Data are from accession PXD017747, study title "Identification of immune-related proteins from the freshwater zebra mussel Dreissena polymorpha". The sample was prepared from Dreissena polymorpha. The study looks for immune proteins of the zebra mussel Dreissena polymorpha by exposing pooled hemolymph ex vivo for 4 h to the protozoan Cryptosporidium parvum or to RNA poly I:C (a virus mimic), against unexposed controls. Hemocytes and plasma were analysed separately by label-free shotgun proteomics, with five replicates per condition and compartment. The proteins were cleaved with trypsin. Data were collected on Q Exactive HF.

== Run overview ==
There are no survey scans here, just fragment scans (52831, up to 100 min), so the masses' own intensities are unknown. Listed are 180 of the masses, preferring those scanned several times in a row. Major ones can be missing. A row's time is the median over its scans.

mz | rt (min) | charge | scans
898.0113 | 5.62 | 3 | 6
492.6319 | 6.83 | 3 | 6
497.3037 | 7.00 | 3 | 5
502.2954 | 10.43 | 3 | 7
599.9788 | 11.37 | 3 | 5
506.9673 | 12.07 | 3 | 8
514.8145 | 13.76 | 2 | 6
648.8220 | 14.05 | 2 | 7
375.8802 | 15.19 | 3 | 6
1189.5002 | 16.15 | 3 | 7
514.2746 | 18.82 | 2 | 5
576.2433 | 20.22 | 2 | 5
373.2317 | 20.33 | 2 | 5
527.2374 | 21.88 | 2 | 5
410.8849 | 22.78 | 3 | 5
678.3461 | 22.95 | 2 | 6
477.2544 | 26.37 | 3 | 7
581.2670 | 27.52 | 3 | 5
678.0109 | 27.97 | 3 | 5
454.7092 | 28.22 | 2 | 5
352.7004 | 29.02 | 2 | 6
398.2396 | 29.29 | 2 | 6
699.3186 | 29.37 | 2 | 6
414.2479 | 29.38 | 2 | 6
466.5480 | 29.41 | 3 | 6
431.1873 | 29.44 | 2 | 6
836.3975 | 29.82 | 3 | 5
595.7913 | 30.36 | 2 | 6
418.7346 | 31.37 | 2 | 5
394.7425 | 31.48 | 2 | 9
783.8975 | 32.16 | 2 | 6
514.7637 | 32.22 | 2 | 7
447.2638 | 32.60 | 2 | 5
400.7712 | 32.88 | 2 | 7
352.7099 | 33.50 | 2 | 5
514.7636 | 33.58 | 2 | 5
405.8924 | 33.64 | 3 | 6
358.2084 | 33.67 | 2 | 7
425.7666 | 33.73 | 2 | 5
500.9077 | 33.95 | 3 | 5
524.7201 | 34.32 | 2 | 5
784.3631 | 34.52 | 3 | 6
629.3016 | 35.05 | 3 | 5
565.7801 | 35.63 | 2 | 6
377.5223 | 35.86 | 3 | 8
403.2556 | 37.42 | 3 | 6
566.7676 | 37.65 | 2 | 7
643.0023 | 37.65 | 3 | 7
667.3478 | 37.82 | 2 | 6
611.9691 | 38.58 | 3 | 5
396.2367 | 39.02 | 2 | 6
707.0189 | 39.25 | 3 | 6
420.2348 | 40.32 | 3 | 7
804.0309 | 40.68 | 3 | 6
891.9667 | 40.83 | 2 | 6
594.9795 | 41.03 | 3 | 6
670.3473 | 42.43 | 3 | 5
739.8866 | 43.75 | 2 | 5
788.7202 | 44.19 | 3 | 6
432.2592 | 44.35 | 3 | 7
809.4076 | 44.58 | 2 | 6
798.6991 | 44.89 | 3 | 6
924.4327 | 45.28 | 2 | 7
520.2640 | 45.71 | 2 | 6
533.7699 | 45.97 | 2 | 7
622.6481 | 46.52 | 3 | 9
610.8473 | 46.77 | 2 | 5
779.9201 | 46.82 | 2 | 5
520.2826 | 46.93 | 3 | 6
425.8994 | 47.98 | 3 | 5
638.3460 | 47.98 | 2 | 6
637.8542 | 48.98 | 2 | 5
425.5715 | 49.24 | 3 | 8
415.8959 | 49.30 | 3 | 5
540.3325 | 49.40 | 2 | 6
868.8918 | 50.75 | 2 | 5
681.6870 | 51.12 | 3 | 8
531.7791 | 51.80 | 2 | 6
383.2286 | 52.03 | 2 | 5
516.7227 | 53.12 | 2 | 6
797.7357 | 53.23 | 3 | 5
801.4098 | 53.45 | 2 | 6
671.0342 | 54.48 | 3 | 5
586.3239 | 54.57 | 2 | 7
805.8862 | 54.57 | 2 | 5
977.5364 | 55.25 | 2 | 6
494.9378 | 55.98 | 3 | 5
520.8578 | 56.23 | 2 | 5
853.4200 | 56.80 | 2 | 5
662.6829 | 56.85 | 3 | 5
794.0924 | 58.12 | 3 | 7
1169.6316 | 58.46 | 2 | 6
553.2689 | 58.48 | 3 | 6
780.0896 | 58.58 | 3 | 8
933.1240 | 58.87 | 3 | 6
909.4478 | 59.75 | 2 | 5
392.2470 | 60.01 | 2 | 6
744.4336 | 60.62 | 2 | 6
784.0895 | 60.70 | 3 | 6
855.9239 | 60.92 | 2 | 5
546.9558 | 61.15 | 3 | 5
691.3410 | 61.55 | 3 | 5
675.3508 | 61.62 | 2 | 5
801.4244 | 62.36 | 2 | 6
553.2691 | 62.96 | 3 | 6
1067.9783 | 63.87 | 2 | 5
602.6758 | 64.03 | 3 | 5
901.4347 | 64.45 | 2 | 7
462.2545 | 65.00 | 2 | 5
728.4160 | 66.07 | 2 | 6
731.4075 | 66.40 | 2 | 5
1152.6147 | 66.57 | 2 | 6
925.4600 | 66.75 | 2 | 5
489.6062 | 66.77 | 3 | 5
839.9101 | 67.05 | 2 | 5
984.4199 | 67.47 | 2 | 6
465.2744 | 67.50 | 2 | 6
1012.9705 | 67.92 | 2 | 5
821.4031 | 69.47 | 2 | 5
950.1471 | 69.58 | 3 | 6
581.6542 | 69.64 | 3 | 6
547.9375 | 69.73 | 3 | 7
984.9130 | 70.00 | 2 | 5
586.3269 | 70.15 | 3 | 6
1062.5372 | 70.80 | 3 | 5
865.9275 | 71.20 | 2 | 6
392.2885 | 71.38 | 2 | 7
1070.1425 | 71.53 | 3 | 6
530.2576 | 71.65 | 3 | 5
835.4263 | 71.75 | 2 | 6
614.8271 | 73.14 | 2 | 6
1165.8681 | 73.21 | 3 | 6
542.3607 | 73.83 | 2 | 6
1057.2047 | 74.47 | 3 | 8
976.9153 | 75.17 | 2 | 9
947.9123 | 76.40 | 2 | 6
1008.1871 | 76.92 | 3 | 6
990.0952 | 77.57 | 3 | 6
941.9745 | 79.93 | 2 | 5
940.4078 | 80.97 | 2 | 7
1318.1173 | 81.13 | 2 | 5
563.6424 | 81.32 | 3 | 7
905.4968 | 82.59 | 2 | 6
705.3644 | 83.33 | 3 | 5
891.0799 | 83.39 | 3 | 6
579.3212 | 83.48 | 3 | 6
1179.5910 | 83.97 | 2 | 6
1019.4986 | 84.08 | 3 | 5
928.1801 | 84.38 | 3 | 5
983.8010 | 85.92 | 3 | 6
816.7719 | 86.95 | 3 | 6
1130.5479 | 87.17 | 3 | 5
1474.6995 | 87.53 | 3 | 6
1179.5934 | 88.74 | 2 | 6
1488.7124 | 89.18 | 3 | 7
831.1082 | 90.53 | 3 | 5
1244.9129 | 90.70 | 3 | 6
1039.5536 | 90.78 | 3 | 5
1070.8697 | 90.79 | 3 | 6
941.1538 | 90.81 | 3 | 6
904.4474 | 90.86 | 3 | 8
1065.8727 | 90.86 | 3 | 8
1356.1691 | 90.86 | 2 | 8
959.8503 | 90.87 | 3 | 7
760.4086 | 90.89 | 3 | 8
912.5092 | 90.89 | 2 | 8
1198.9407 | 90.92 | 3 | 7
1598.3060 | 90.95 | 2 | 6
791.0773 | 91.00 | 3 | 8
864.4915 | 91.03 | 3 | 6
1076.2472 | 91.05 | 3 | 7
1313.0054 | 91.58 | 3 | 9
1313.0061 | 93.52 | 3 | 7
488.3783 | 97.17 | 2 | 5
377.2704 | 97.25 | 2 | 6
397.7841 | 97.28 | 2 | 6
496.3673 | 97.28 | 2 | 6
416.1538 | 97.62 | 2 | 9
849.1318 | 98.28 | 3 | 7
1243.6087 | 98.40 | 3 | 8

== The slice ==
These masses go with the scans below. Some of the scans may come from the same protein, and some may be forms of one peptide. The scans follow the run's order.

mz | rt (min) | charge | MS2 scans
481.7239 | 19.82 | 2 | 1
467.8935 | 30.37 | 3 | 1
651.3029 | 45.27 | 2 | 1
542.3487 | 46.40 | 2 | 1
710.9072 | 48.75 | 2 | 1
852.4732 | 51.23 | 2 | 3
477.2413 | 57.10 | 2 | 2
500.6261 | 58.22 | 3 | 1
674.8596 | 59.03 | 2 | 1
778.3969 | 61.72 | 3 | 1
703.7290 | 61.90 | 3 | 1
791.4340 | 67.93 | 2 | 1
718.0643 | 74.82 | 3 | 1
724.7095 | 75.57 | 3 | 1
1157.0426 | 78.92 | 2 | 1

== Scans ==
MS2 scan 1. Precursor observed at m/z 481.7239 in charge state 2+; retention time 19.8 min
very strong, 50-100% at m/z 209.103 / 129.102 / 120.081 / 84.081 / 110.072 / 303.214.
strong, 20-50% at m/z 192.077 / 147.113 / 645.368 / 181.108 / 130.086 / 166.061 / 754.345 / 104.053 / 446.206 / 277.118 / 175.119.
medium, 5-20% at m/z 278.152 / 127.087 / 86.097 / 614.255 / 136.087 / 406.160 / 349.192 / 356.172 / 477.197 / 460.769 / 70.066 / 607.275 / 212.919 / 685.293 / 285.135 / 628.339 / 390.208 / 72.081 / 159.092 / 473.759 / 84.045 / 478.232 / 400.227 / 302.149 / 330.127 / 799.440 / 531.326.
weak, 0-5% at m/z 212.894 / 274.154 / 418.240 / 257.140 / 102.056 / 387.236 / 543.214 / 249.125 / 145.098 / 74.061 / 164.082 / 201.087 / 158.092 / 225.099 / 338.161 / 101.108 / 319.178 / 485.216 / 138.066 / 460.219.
Peak assignments:
y1+: 147.113
y3+: 349.192
y4+: 478.232
y5+: 607.275
y6+: 754.345
y7++: 446.206
b2+: 209.103
b3+: 356.172
b4+: 485.216
b5+: 614.255
y1-H2O+: 129.102
y1-NH3+: 130.086
y4-H2O+: 460.219
b3-H2O+: 338.161
a2+: 181.108
internal FE-CO: 249.125
internal HF-CO: 257.140
internal FE: 277.118
internal HF: 285.135
internal FEE: 406.160
E-H2O immonium: 84.045
K-NH3 immonium: 84.081
K immonium: 101.108
E immonium: 102.056
M immonium: 104.053
H immonium: 110.072
F immonium: 120.081
Top candidate: AHFEEMAK
P(correct): 0.70
Close rivals: -

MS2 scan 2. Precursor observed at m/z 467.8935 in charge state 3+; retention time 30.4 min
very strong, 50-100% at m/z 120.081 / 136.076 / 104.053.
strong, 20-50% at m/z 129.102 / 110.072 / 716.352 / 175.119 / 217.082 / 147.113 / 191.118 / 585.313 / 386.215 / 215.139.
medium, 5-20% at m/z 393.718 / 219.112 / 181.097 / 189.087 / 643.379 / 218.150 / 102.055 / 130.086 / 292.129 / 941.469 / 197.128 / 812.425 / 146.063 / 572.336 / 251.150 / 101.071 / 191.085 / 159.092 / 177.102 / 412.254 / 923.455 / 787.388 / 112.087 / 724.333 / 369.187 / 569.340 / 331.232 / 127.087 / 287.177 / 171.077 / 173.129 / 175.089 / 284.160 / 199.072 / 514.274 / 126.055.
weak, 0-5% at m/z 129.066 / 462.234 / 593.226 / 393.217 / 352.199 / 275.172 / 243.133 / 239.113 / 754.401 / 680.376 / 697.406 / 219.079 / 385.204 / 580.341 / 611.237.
Peak assignments:
y1+: 147.113
y2+: 218.150
y3+: 331.232
y5+: 569.340
y6+: 697.406
y7+: 812.425
y8+: 941.469
b2+: 219.079
y1-H2O+: 129.102
y1-NH3+: 130.086
y6-NH3+: 680.376
y8-H2O+: 923.455
y8-H2O++: 462.234
a2+: 191.085
internal THL: 352.199
Q immonium: 101.071
E immonium: 102.055
M immonium: 104.053
H immonium: 110.072
Top candidate: MSEIEDQTHLAK
P(correct): 0.99
Close rivals: -
From: Band 7 domain-containing protein (DPMN_035263, A0A9D4M980)

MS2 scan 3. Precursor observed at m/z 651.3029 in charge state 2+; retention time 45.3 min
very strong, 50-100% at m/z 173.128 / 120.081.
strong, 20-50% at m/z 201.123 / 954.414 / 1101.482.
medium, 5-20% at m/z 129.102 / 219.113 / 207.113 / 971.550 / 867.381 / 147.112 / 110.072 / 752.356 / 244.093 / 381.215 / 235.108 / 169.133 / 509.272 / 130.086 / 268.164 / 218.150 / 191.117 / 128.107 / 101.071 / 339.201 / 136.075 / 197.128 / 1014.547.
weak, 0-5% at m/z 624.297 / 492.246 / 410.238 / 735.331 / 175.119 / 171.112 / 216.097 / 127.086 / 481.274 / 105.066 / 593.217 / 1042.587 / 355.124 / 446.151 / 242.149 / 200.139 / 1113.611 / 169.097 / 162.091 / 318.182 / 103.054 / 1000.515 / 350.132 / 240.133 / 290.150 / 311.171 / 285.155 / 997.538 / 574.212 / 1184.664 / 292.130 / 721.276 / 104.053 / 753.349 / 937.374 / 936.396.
Peak assignments:
y1+: 147.112
y2+: 218.150
y3+: 381.215
y4+: 509.272
y5+: 624.297
y6+: 752.356
y7+: 867.381
y8+: 954.414
y9+: 1101.482
b2+: 201.123
y1-H2O+: 129.102
y1-NH3+: 130.086
y2-H2O+: 200.139
y4-NH3+: 492.246
y6-NH3+: 735.331
y8-H2O+: 936.396
a2+: 173.128
internal FS-CO: 207.113
internal DQ-CO: 216.097
internal FS: 235.108
internal DQ: 244.093
internal QY: 292.130
internal FSD: 350.132
internal SDQD: 446.151
Q immonium: 101.071
F immonium: 120.081
Y immonium: 136.075
Top candidate: SIFSDQDQYAK
P(correct): 0.99
Close rivals: -
From: Uncharacterized protein (DPMN_187041, A0A9D4I8P9)

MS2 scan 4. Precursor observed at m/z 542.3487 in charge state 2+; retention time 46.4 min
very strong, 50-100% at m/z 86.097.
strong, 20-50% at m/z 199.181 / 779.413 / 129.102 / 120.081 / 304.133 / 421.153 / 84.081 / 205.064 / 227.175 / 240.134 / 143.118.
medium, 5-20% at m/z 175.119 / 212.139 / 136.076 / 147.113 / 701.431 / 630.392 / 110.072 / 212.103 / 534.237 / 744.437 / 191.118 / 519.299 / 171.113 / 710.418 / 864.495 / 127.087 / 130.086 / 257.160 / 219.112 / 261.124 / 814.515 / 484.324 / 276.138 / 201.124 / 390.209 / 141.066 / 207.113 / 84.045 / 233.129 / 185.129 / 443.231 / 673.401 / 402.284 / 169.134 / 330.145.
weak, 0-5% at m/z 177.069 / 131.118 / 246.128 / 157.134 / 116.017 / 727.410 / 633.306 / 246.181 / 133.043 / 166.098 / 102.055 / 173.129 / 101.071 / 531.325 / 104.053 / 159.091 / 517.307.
Peak assignments:
y1+: 147.113
y5+: 673.401
y6+: 744.437
b2+: 227.175
y1-H2O+: 129.102
y1-NH3+: 130.086
y2-H2O+: 257.160
y6-NH3+: 727.410
a2+: 199.181
Q-NH3 immonium: 84.045
K-NH3 immonium: 84.081
L/I immonium: 86.097
Q immonium: 101.071
Top candidate: LLIAVQK(carb)QK
P(correct): 0.45
Close rivals: (carb)-LLIAVQKQK, probability 0.10
From: Band 7 domain-containing protein (DPMN_035263, A0A9D4M980), if the peptide is right

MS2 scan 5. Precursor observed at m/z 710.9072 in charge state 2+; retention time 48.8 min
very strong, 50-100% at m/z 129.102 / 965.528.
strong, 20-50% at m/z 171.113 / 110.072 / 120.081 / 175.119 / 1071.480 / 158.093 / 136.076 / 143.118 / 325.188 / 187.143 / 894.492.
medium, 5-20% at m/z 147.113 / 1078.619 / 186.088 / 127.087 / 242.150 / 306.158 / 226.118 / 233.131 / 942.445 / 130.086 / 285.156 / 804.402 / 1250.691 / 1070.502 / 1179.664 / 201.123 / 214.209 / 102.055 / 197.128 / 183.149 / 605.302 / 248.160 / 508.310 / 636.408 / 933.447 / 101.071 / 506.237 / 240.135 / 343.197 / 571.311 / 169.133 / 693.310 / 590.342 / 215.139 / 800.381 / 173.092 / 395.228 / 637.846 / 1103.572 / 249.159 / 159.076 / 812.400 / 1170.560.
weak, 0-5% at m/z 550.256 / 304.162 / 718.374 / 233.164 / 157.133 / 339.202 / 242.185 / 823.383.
Peak assignments:
y1+: 147.113
y2+: 248.160
y3+: 395.228
y4+: 508.310
y5+: 636.408
y7+: 894.492
y8+: 965.528
y9+: 1078.619
y10+: 1179.664
y11+: 1250.691
b2+: 171.113
b3+: 242.150
b4+: 343.197
b12++: 637.846
y1-H2O+: 129.102
y1-NH3+: 130.086
b4-H2O+: 325.188
a2+: 143.118
E immonium: 102.055
F immonium: 120.081
Top candidate: VAATIAEEKLFTK
P(correct): 0.99
Close rivals: -
From: Xylose isomerase (DPMN_174955, A0A9D4E6C1)

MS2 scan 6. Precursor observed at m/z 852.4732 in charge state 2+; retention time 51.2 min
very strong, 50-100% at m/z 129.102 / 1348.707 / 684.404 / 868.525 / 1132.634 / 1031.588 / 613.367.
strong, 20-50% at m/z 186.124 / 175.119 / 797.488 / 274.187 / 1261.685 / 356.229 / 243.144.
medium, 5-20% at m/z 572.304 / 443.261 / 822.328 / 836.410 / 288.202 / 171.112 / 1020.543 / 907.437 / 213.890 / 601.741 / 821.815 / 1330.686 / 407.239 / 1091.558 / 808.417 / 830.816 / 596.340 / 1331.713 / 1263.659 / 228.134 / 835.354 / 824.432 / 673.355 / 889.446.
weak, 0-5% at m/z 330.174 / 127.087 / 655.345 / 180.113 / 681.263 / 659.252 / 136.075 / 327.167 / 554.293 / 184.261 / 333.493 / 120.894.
Peak assignments:
y1+: 175.119
y2+: 274.187
y5+: 613.367
y6+: 684.404
y7+: 797.488
y8+: 868.525
y9+: 1031.588
y10+: 1132.634
y11+: 1261.685
y12+: 1348.707
b2+: 171.112
b3+: 228.134
b4+: 356.229
b5+: 443.261
b6+: 572.304
b7+: 673.355
b8+: 836.410
b10+: 1020.543
y5-NH3+: 596.340
y12-H2O+: 1330.686
b6-H2O+: 554.293
b7-H2O+: 655.345
b9-H2O+: 889.446
a8+: 808.417
internal GK: 186.124
internal GGK: 243.144
Y immonium: 136.075
Top candidate: LGGKSETYAIAPIEVR
P(correct): 0.99
Close rivals: -
From: Uncharacterized protein (DPMN_187041, A0A9D4I8P9)

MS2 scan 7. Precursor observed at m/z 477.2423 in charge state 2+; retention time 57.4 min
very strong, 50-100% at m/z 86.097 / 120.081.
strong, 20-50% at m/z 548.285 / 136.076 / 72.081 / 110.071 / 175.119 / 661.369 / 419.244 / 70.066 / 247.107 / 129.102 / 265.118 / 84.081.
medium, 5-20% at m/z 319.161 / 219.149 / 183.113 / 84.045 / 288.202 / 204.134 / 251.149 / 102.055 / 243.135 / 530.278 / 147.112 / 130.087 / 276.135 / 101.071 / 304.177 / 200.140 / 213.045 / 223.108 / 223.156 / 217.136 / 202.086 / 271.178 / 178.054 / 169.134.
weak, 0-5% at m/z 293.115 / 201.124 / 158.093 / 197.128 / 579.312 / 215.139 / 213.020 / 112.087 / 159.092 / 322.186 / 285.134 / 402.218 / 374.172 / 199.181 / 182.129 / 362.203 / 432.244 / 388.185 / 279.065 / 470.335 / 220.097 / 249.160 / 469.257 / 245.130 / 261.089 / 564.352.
Peak assignments:
y1+: 175.119
y2+: 288.202
y3+: 419.244
y4+: 548.285
y5+: 661.369
b2+: 293.115
y1-NH3+: 158.093
y2-NH3+: 271.178
y3-NH3+: 402.218
y4-H2O+: 530.278
y5-H2O++: 322.186
b3-H2O+: 388.185
a1+: 102.055
a2+: 265.118
internal LE-CO: 215.139
internal ML-CO: 217.136
internal LE: 243.135
internal ML: 245.130
internal EM: 261.089
internal LEM: 374.172
E-H2O immonium: 84.045
L/I immonium: 86.097
R-NH3 immonium: 112.087
Y immonium: 136.076
Top candidate: EYLEMLR
P(correct): 0.95
Close rivals: -
From: Band 7 domain-containing protein (DPMN_035263, A0A9D4M980)

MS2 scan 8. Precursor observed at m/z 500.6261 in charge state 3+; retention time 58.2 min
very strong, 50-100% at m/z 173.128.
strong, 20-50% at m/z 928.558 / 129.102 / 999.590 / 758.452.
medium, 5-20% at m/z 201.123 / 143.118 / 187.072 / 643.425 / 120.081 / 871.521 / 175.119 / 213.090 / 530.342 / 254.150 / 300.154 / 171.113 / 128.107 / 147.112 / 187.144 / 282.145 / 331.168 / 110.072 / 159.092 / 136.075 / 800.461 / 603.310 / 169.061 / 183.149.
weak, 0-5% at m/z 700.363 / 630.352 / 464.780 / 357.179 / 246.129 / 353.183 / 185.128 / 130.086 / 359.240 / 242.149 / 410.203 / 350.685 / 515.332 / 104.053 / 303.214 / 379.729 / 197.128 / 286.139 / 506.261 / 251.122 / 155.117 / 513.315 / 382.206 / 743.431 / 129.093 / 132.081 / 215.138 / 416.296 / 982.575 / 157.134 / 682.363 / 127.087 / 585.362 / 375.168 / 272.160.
Peak assignments:
y1+: 147.112
y2+: 303.214
y3+: 416.296
y4+: 530.342
y5+: 643.425
y6+: 758.452
y6++: 379.729
y8+: 928.558
y8++: 464.780
y9+: 999.590
y11++: 585.362
b2+: 201.123
y1-H2O+: 129.102
y1-NH3+: 130.086
y4-NH3+: 513.315
y9-NH3+: 982.575
a2+: 173.128
internal GI-CO: 143.118
internal IA-CO: 157.134
internal EG-H2O: 169.061
internal GI: 171.113
internal IA: 185.128
internal EG: 187.072
internal GIA: 242.149
internal EGI-H2O: 282.145
internal VEG: 286.139
internal EGI: 300.154
internal AGLD: 357.179
Top candidate: TVEGIAGLDINIRK as its M+1 isotope
P(correct): 0.99
Close rivals: -
From: Uncharacterized protein (DPMN_187041, A0A9D4I8P9)

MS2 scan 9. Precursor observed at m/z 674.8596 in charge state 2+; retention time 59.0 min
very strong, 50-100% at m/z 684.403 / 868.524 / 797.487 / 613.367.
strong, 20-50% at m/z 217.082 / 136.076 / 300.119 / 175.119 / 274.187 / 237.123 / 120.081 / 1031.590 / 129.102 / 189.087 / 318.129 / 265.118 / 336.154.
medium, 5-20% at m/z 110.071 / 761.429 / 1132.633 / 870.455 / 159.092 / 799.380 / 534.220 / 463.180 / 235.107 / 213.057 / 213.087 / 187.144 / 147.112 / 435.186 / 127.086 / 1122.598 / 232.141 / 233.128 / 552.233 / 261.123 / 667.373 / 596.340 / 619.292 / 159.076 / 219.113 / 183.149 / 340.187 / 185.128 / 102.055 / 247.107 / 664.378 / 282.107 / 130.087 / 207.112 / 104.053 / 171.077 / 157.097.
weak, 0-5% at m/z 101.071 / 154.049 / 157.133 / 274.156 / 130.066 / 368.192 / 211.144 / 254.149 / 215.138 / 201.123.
Against scan 6, the neutral mass is about 355.23 Da lighter. Recurring here: that scan's y1+, y2+, y5+, y6+, y7+, y8+, y9+ and y10+. Moved by the same mass: that scan's b6+ to 217.082 (b2+ here), b7+ to 318.129 (b3+ here).
Peak assignments:
y1+: 175.119
y2+: 274.187
y5+: 613.367
y6+: 684.403
y7+: 797.487
y8+: 868.524
y9+: 1031.590
y10+: 1132.633
b2+: 217.082
b3+: 318.129
b5+: 552.233
y5-NH3+: 596.340
y6-NH3+: 667.373
b3-H2O+: 300.119
b4-H2O+: 463.180
b5-H2O+: 534.220
a2+: 189.087
internal AI-CO: 157.133
internal PI-CO: 183.149
internal AI: 185.128
internal YA-CO: 207.112
internal PI: 211.144
internal YA: 235.107
internal TY-CO: 237.123
internal TY-H2O: 247.107
internal TY: 265.118
internal TYA: 336.154
internal PIE: 340.187
E immonium: 102.055
Y immonium: 136.076
Top candidate: SETYAIAPIEVR
P(correct): 0.99
Close rivals: -
From: Uncharacterized protein (DPMN_187041, A0A9D4I8P9)

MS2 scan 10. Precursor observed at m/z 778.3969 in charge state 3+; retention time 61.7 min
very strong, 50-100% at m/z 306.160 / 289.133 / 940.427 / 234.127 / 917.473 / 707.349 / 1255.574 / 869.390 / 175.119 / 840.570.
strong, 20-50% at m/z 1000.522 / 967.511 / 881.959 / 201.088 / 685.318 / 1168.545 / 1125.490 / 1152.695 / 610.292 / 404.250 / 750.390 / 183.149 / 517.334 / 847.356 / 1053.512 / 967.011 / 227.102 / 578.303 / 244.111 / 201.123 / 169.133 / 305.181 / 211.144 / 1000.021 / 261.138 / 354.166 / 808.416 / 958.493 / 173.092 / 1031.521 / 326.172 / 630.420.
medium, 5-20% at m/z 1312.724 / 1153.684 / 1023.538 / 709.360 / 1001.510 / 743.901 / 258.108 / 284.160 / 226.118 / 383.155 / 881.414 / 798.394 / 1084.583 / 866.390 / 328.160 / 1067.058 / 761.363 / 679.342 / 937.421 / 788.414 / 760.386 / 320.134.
Peak assignments:
y1+: 175.119
y12++: 743.901
y13++: 808.416
y14++: 881.959
y15++: 917.473
y16++: 967.011
y17++: 1031.521
y18++: 1067.058
b2+: 201.088
y16-NH3++: 958.493
b4-H2O+: 383.155
a2+: 173.092
y16++ isotope: 967.511
Top candidate: EAAEVAFENRSEEELNKVLR
P(correct): 0.90
Close rivals: -
From: Vacuolar protein sorting-associated protein 16 homolog (DPMN_074955, A0A9D4BNX6)

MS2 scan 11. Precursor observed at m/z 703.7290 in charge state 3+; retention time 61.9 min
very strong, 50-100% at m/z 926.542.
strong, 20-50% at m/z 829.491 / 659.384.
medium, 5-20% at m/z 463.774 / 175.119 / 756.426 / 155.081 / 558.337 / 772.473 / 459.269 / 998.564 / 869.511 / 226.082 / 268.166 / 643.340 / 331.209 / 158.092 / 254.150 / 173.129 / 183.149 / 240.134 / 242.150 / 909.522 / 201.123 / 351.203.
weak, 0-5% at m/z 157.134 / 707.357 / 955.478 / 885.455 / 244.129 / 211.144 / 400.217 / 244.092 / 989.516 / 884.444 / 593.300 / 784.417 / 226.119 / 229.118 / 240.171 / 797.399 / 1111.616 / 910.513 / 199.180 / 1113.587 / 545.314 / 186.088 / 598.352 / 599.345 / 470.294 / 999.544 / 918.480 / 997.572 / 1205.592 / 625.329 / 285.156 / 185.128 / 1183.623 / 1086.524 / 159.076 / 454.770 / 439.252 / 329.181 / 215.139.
Peak assignments:
y1+: 175.119
y3+: 331.209
y4+: 459.269
y5+: 558.337
y6+: 659.384
y7+: 772.473
y8+: 829.491
y9+: 926.542
y9++: 463.774
y10+: 997.572
y11+: 1111.616
b2+: 159.076
b4+: 400.217
b6+: 643.340
b7+: 756.426
b8+: 869.511
b11+: 1183.623
y1-NH3+: 158.092
y9-NH3+: 909.522
y9-H2O++: 454.770
y17-H2O++: 910.513
b3-H2O+: 254.150
b6-H2O+: 625.329
internal PG: 155.081
internal SL-CO: 173.129
internal NA: 186.088
internal SL: 201.123
internal LT: 215.139
internal EN-H2O: 226.082
internal APG: 226.119
internal DL: 229.118
internal LQ: 242.150
internal EN: 244.092
internal KD: 244.129
internal PGL: 268.166
internal VQG: 285.156
internal SLQ: 329.181
internal KDLI: 470.294
Top candidate: ASLQKDLIENAPGLTVQGVR
P(correct): 0.99
Close rivals: -
From: Band 7 domain-containing protein (DPMN_035263, A0A9D4M980)

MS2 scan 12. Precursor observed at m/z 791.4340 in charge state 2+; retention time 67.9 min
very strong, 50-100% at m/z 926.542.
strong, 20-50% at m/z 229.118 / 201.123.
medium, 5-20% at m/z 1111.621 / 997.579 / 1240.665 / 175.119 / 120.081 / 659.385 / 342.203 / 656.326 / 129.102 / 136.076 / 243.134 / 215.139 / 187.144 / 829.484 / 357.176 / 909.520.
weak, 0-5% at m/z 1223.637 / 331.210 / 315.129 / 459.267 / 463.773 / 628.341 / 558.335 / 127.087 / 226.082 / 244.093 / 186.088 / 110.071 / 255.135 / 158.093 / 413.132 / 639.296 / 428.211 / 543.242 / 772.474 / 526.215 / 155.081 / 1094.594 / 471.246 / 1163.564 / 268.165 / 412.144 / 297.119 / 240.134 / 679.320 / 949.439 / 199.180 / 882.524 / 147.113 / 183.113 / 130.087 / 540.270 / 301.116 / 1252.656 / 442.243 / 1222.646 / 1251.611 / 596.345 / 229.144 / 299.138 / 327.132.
Compared with scan 11, this peptide measures about 527.31 Da lighter. Recurring here: scan 11's y5+, y6+, y7+, y8+, y9+, y9++, y10+ and y11+. Shifted by that mass: that scan's b7+ to 229.118 (b2+ here), b8+ to 342.203 (b3+ here), b11+ to 656.326 (b6+ here).
Peak assignments:
y1+: 175.119
y3+: 331.210
y4+: 459.267
y5+: 558.335
y6+: 659.385
y7+: 772.474
y8+: 829.484
y9+: 926.542
y9++: 463.773
y10+: 997.579
y11+: 1111.621
y12+: 1240.665
b2+: 229.118
b3+: 342.203
b4+: 471.246
b6+: 656.326
y1-NH3+: 158.093
y4-NH3+: 442.243
y9-NH3+: 909.520
y11-NH3+: 1094.594
y12-H2O+: 1222.646
y12-NH3+: 1223.637
b6-NH3+: 639.296
a2+: 201.123
internal PG-CO: 127.087
internal PG: 155.081
internal NA: 186.088
internal LT-CO: 187.144
internal LT: 215.139
internal EN-H2O: 226.082
internal IE: 243.134
internal EN: 244.093
internal PGL: 268.165
internal ENA-H2O: 297.119
internal ENA: 315.129
internal IEN: 357.176
internal IENA: 428.211
internal PGLTVQ: 596.345
Top candidate: DLIENAPGLTVQGVR
P(correct): 0.99
Close rivals: -
From: Band 7 domain-containing protein (DPMN_035263, A0A9D4M980)

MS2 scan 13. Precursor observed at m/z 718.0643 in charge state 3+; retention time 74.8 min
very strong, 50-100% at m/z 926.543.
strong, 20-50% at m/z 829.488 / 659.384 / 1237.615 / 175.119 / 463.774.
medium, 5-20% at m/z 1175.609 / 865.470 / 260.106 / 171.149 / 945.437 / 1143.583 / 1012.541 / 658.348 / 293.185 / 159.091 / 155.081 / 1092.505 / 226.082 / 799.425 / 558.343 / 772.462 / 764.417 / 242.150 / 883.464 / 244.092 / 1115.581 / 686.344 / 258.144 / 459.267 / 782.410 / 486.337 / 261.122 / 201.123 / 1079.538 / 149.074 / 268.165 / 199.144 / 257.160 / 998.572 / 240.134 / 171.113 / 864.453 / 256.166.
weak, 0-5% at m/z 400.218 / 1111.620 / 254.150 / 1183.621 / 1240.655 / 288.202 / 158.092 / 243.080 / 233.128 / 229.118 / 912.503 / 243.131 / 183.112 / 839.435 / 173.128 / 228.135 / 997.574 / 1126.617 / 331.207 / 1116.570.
Relative to scan 11, the neutral mass is about 43.01 Da heavier. Shared peaks include that scan's y5+, y6+, y7+, y8+, y9+, y9++, y10+ and y11+. Shifted by that mass: scan 11's b6+ to 686.344, b7+ to 799.425, b8+ to 912.503.
Peak assignments:
y1+: 175.119
y3+: 331.207
y4+: 459.267
y5+: 558.343
y6+: 659.384
y7+: 772.462
y8+: 829.488
y9+: 926.543
y9++: 463.774
y10+: 997.574
y11+: 1111.620
y12+: 1240.655
b4+: 400.218
b6+: 686.344
b7+: 799.425
b8+: 912.503
y1-NH3+: 158.092
y2-NH3+: 257.160
b3-H2O+: 254.150
b7-NH3+: 782.410
a6+: 658.348
internal PG: 155.081
internal GL: 171.113
internal SL-CO: 173.128
internal SL-H2O: 183.112
internal SL: 201.123
internal EN-H2O: 226.082
internal VQ: 228.135
internal DL: 229.118
internal LQ: 242.150
internal IE: 243.131
internal EN: 244.092
internal PGL: 268.165
Top candidate: ASLQK(carb)DLIENAPGLTVQGVR
P(correct): 0.90
Close rivals: -
From: Band 7 domain-containing protein (DPMN_035263, A0A9D4M980)

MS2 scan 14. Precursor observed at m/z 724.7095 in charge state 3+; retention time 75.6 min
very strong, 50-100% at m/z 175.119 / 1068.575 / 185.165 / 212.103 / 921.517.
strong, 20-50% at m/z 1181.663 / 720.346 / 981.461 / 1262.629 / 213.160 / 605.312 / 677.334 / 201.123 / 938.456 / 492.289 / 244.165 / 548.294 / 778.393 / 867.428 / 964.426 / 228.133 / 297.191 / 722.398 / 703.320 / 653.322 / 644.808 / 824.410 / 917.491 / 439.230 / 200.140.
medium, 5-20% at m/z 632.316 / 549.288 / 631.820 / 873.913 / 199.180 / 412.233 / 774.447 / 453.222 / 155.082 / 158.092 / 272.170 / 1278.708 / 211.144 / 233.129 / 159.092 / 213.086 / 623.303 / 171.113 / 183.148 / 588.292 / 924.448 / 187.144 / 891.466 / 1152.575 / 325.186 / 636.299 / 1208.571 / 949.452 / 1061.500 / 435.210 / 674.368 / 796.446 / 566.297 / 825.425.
Peak assignments:
y1+: 175.119
y4+: 605.312
y5+: 720.346
y6+: 867.428
y7+: 981.461
y10+: 1208.571
y11++: 653.322
b2+: 213.160
b8+: 796.446
y1-NH3+: 158.092
y4-NH3+: 588.292
y5-NH3+: 703.320
y7-NH3+: 964.426
y11-NH3++: 644.808
a2+: 185.165
internal PGG: 212.103
internal GGL: 228.133
internal PGGL: 325.186
internal PGGLN: 439.230
Top candidate: VILDQGGLAPGGLNFDC(cam)K(carb)VR
P(correct): 0.40
Close rivals: -
From: Xylose isomerase (DPMN_174955, A0A9D4E6C1), if the peptide is right

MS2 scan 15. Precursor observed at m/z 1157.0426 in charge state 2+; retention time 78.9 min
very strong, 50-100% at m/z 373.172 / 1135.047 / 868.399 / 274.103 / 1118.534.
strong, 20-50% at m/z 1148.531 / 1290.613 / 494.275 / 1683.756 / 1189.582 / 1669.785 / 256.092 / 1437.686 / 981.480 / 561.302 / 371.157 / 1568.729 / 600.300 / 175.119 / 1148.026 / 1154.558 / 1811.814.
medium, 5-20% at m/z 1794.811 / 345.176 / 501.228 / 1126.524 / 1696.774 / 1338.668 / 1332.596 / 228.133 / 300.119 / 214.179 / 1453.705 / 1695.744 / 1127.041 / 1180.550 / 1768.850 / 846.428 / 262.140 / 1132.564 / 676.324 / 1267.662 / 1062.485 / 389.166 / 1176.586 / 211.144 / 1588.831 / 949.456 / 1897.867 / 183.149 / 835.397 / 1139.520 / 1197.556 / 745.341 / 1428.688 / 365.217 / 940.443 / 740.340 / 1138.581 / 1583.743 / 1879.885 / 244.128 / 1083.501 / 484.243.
Peak assignments:
y1+: 175.119
y4+: 494.275
y6+: 740.340
y8+: 868.399
y9+: 981.480
y10+: 1118.534
y11+: 1189.582
y12+: 1290.613
y13+: 1437.686
y14+: 1568.729
y15+: 1683.756
y16+: 1811.814
b4+: 389.166
b7+: 745.341
b12+: 1332.596
y16-NH3+: 1794.811
y20-H2O++: 1083.501
b3-H2O+: 300.119
b4-H2O+: 371.157
b5-H2O+: 484.243
p-H2O++: 1148.026
p-NH3++: 1148.531
Top candidate: ESTALQDMFTAHIGAMDTFAR
P(correct): 0.90
Close rivals: -
From: Xylose isomerase (DPMN_174955, A0A9D4E6C1)

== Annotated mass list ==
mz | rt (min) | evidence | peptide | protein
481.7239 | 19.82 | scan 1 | AHFEEMAK (uncertain) | -
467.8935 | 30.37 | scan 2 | MSEIEDQTHLAK | Band 7 domain-containing protein (A0A9D4M980)
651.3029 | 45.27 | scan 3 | SIFSDQDQYAK | Uncharacterized protein (A0A9D4I8P9)
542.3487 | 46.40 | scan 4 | LLIAVQK(carb)QK (only a guess) | Band 7 domain-containing protein (A0A9D4M980), if the peptide is right
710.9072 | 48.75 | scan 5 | VAATIAEEKLFTK | Xylose isomerase (A0A9D4E6C1)
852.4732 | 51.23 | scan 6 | LGGKSETYAIAPIEVR | Uncharacterized protein (A0A9D4I8P9)
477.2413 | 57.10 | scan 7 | EYLEMLR | Band 7 domain-containing protein (A0A9D4M980)
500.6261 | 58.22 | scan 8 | TVEGIAGLDINIRK as its M+1 isotope | Uncharacterized protein (A0A9D4I8P9)
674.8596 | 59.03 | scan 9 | SETYAIAPIEVR | Uncharacterized protein (A0A9D4I8P9)
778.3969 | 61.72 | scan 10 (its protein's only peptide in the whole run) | EAAEVAFENRSEEELNKVLR | Vacuolar protein sorting-associated protein 16 homolog (A0A9D4BNX6) (rests on one peptide)
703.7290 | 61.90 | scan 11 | ASLQKDLIENAPGLTVQGVR | Band 7 domain-containing protein (A0A9D4M980)
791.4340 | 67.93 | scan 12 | DLIENAPGLTVQGVR | Band 7 domain-containing protein (A0A9D4M980)
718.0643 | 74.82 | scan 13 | ASLQK(carb)DLIENAPGLTVQGVR | Band 7 domain-containing protein (A0A9D4M980)
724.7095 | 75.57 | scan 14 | VILDQGGLAPGGLNFDC(cam)K(carb)VR (only a guess) | Xylose isomerase (A0A9D4E6C1), if the peptide is right
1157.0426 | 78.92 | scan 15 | ESTALQDMFTAHIGAMDTFAR | Xylose isomerase (A0A9D4E6C1)

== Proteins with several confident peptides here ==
- Scans 2, 7, 11, 12 and 13: 4 peptides of Band 7 domain-containing protein (DPMN_035263, A0A9D4M980). These scans cover residues 167-186, 259-270 and 296-302 of its 342 residues. Scan 4 may belong here too.
- Scans 3, 6, 8 and 9: 4 peptides of Uncharacterized protein (DPMN_187041, A0A9D4I8P9). These scans cover residues 213-228, 268-281 and 748-758 of its 896 residues.
- Scans 5 and 15: 2 peptides of Xylose isomerase (DPMN_174955, A0A9D4E6C1). These scans cover residues 111-131 and 135-147 of its 202 residues. Scan 14 may belong here too.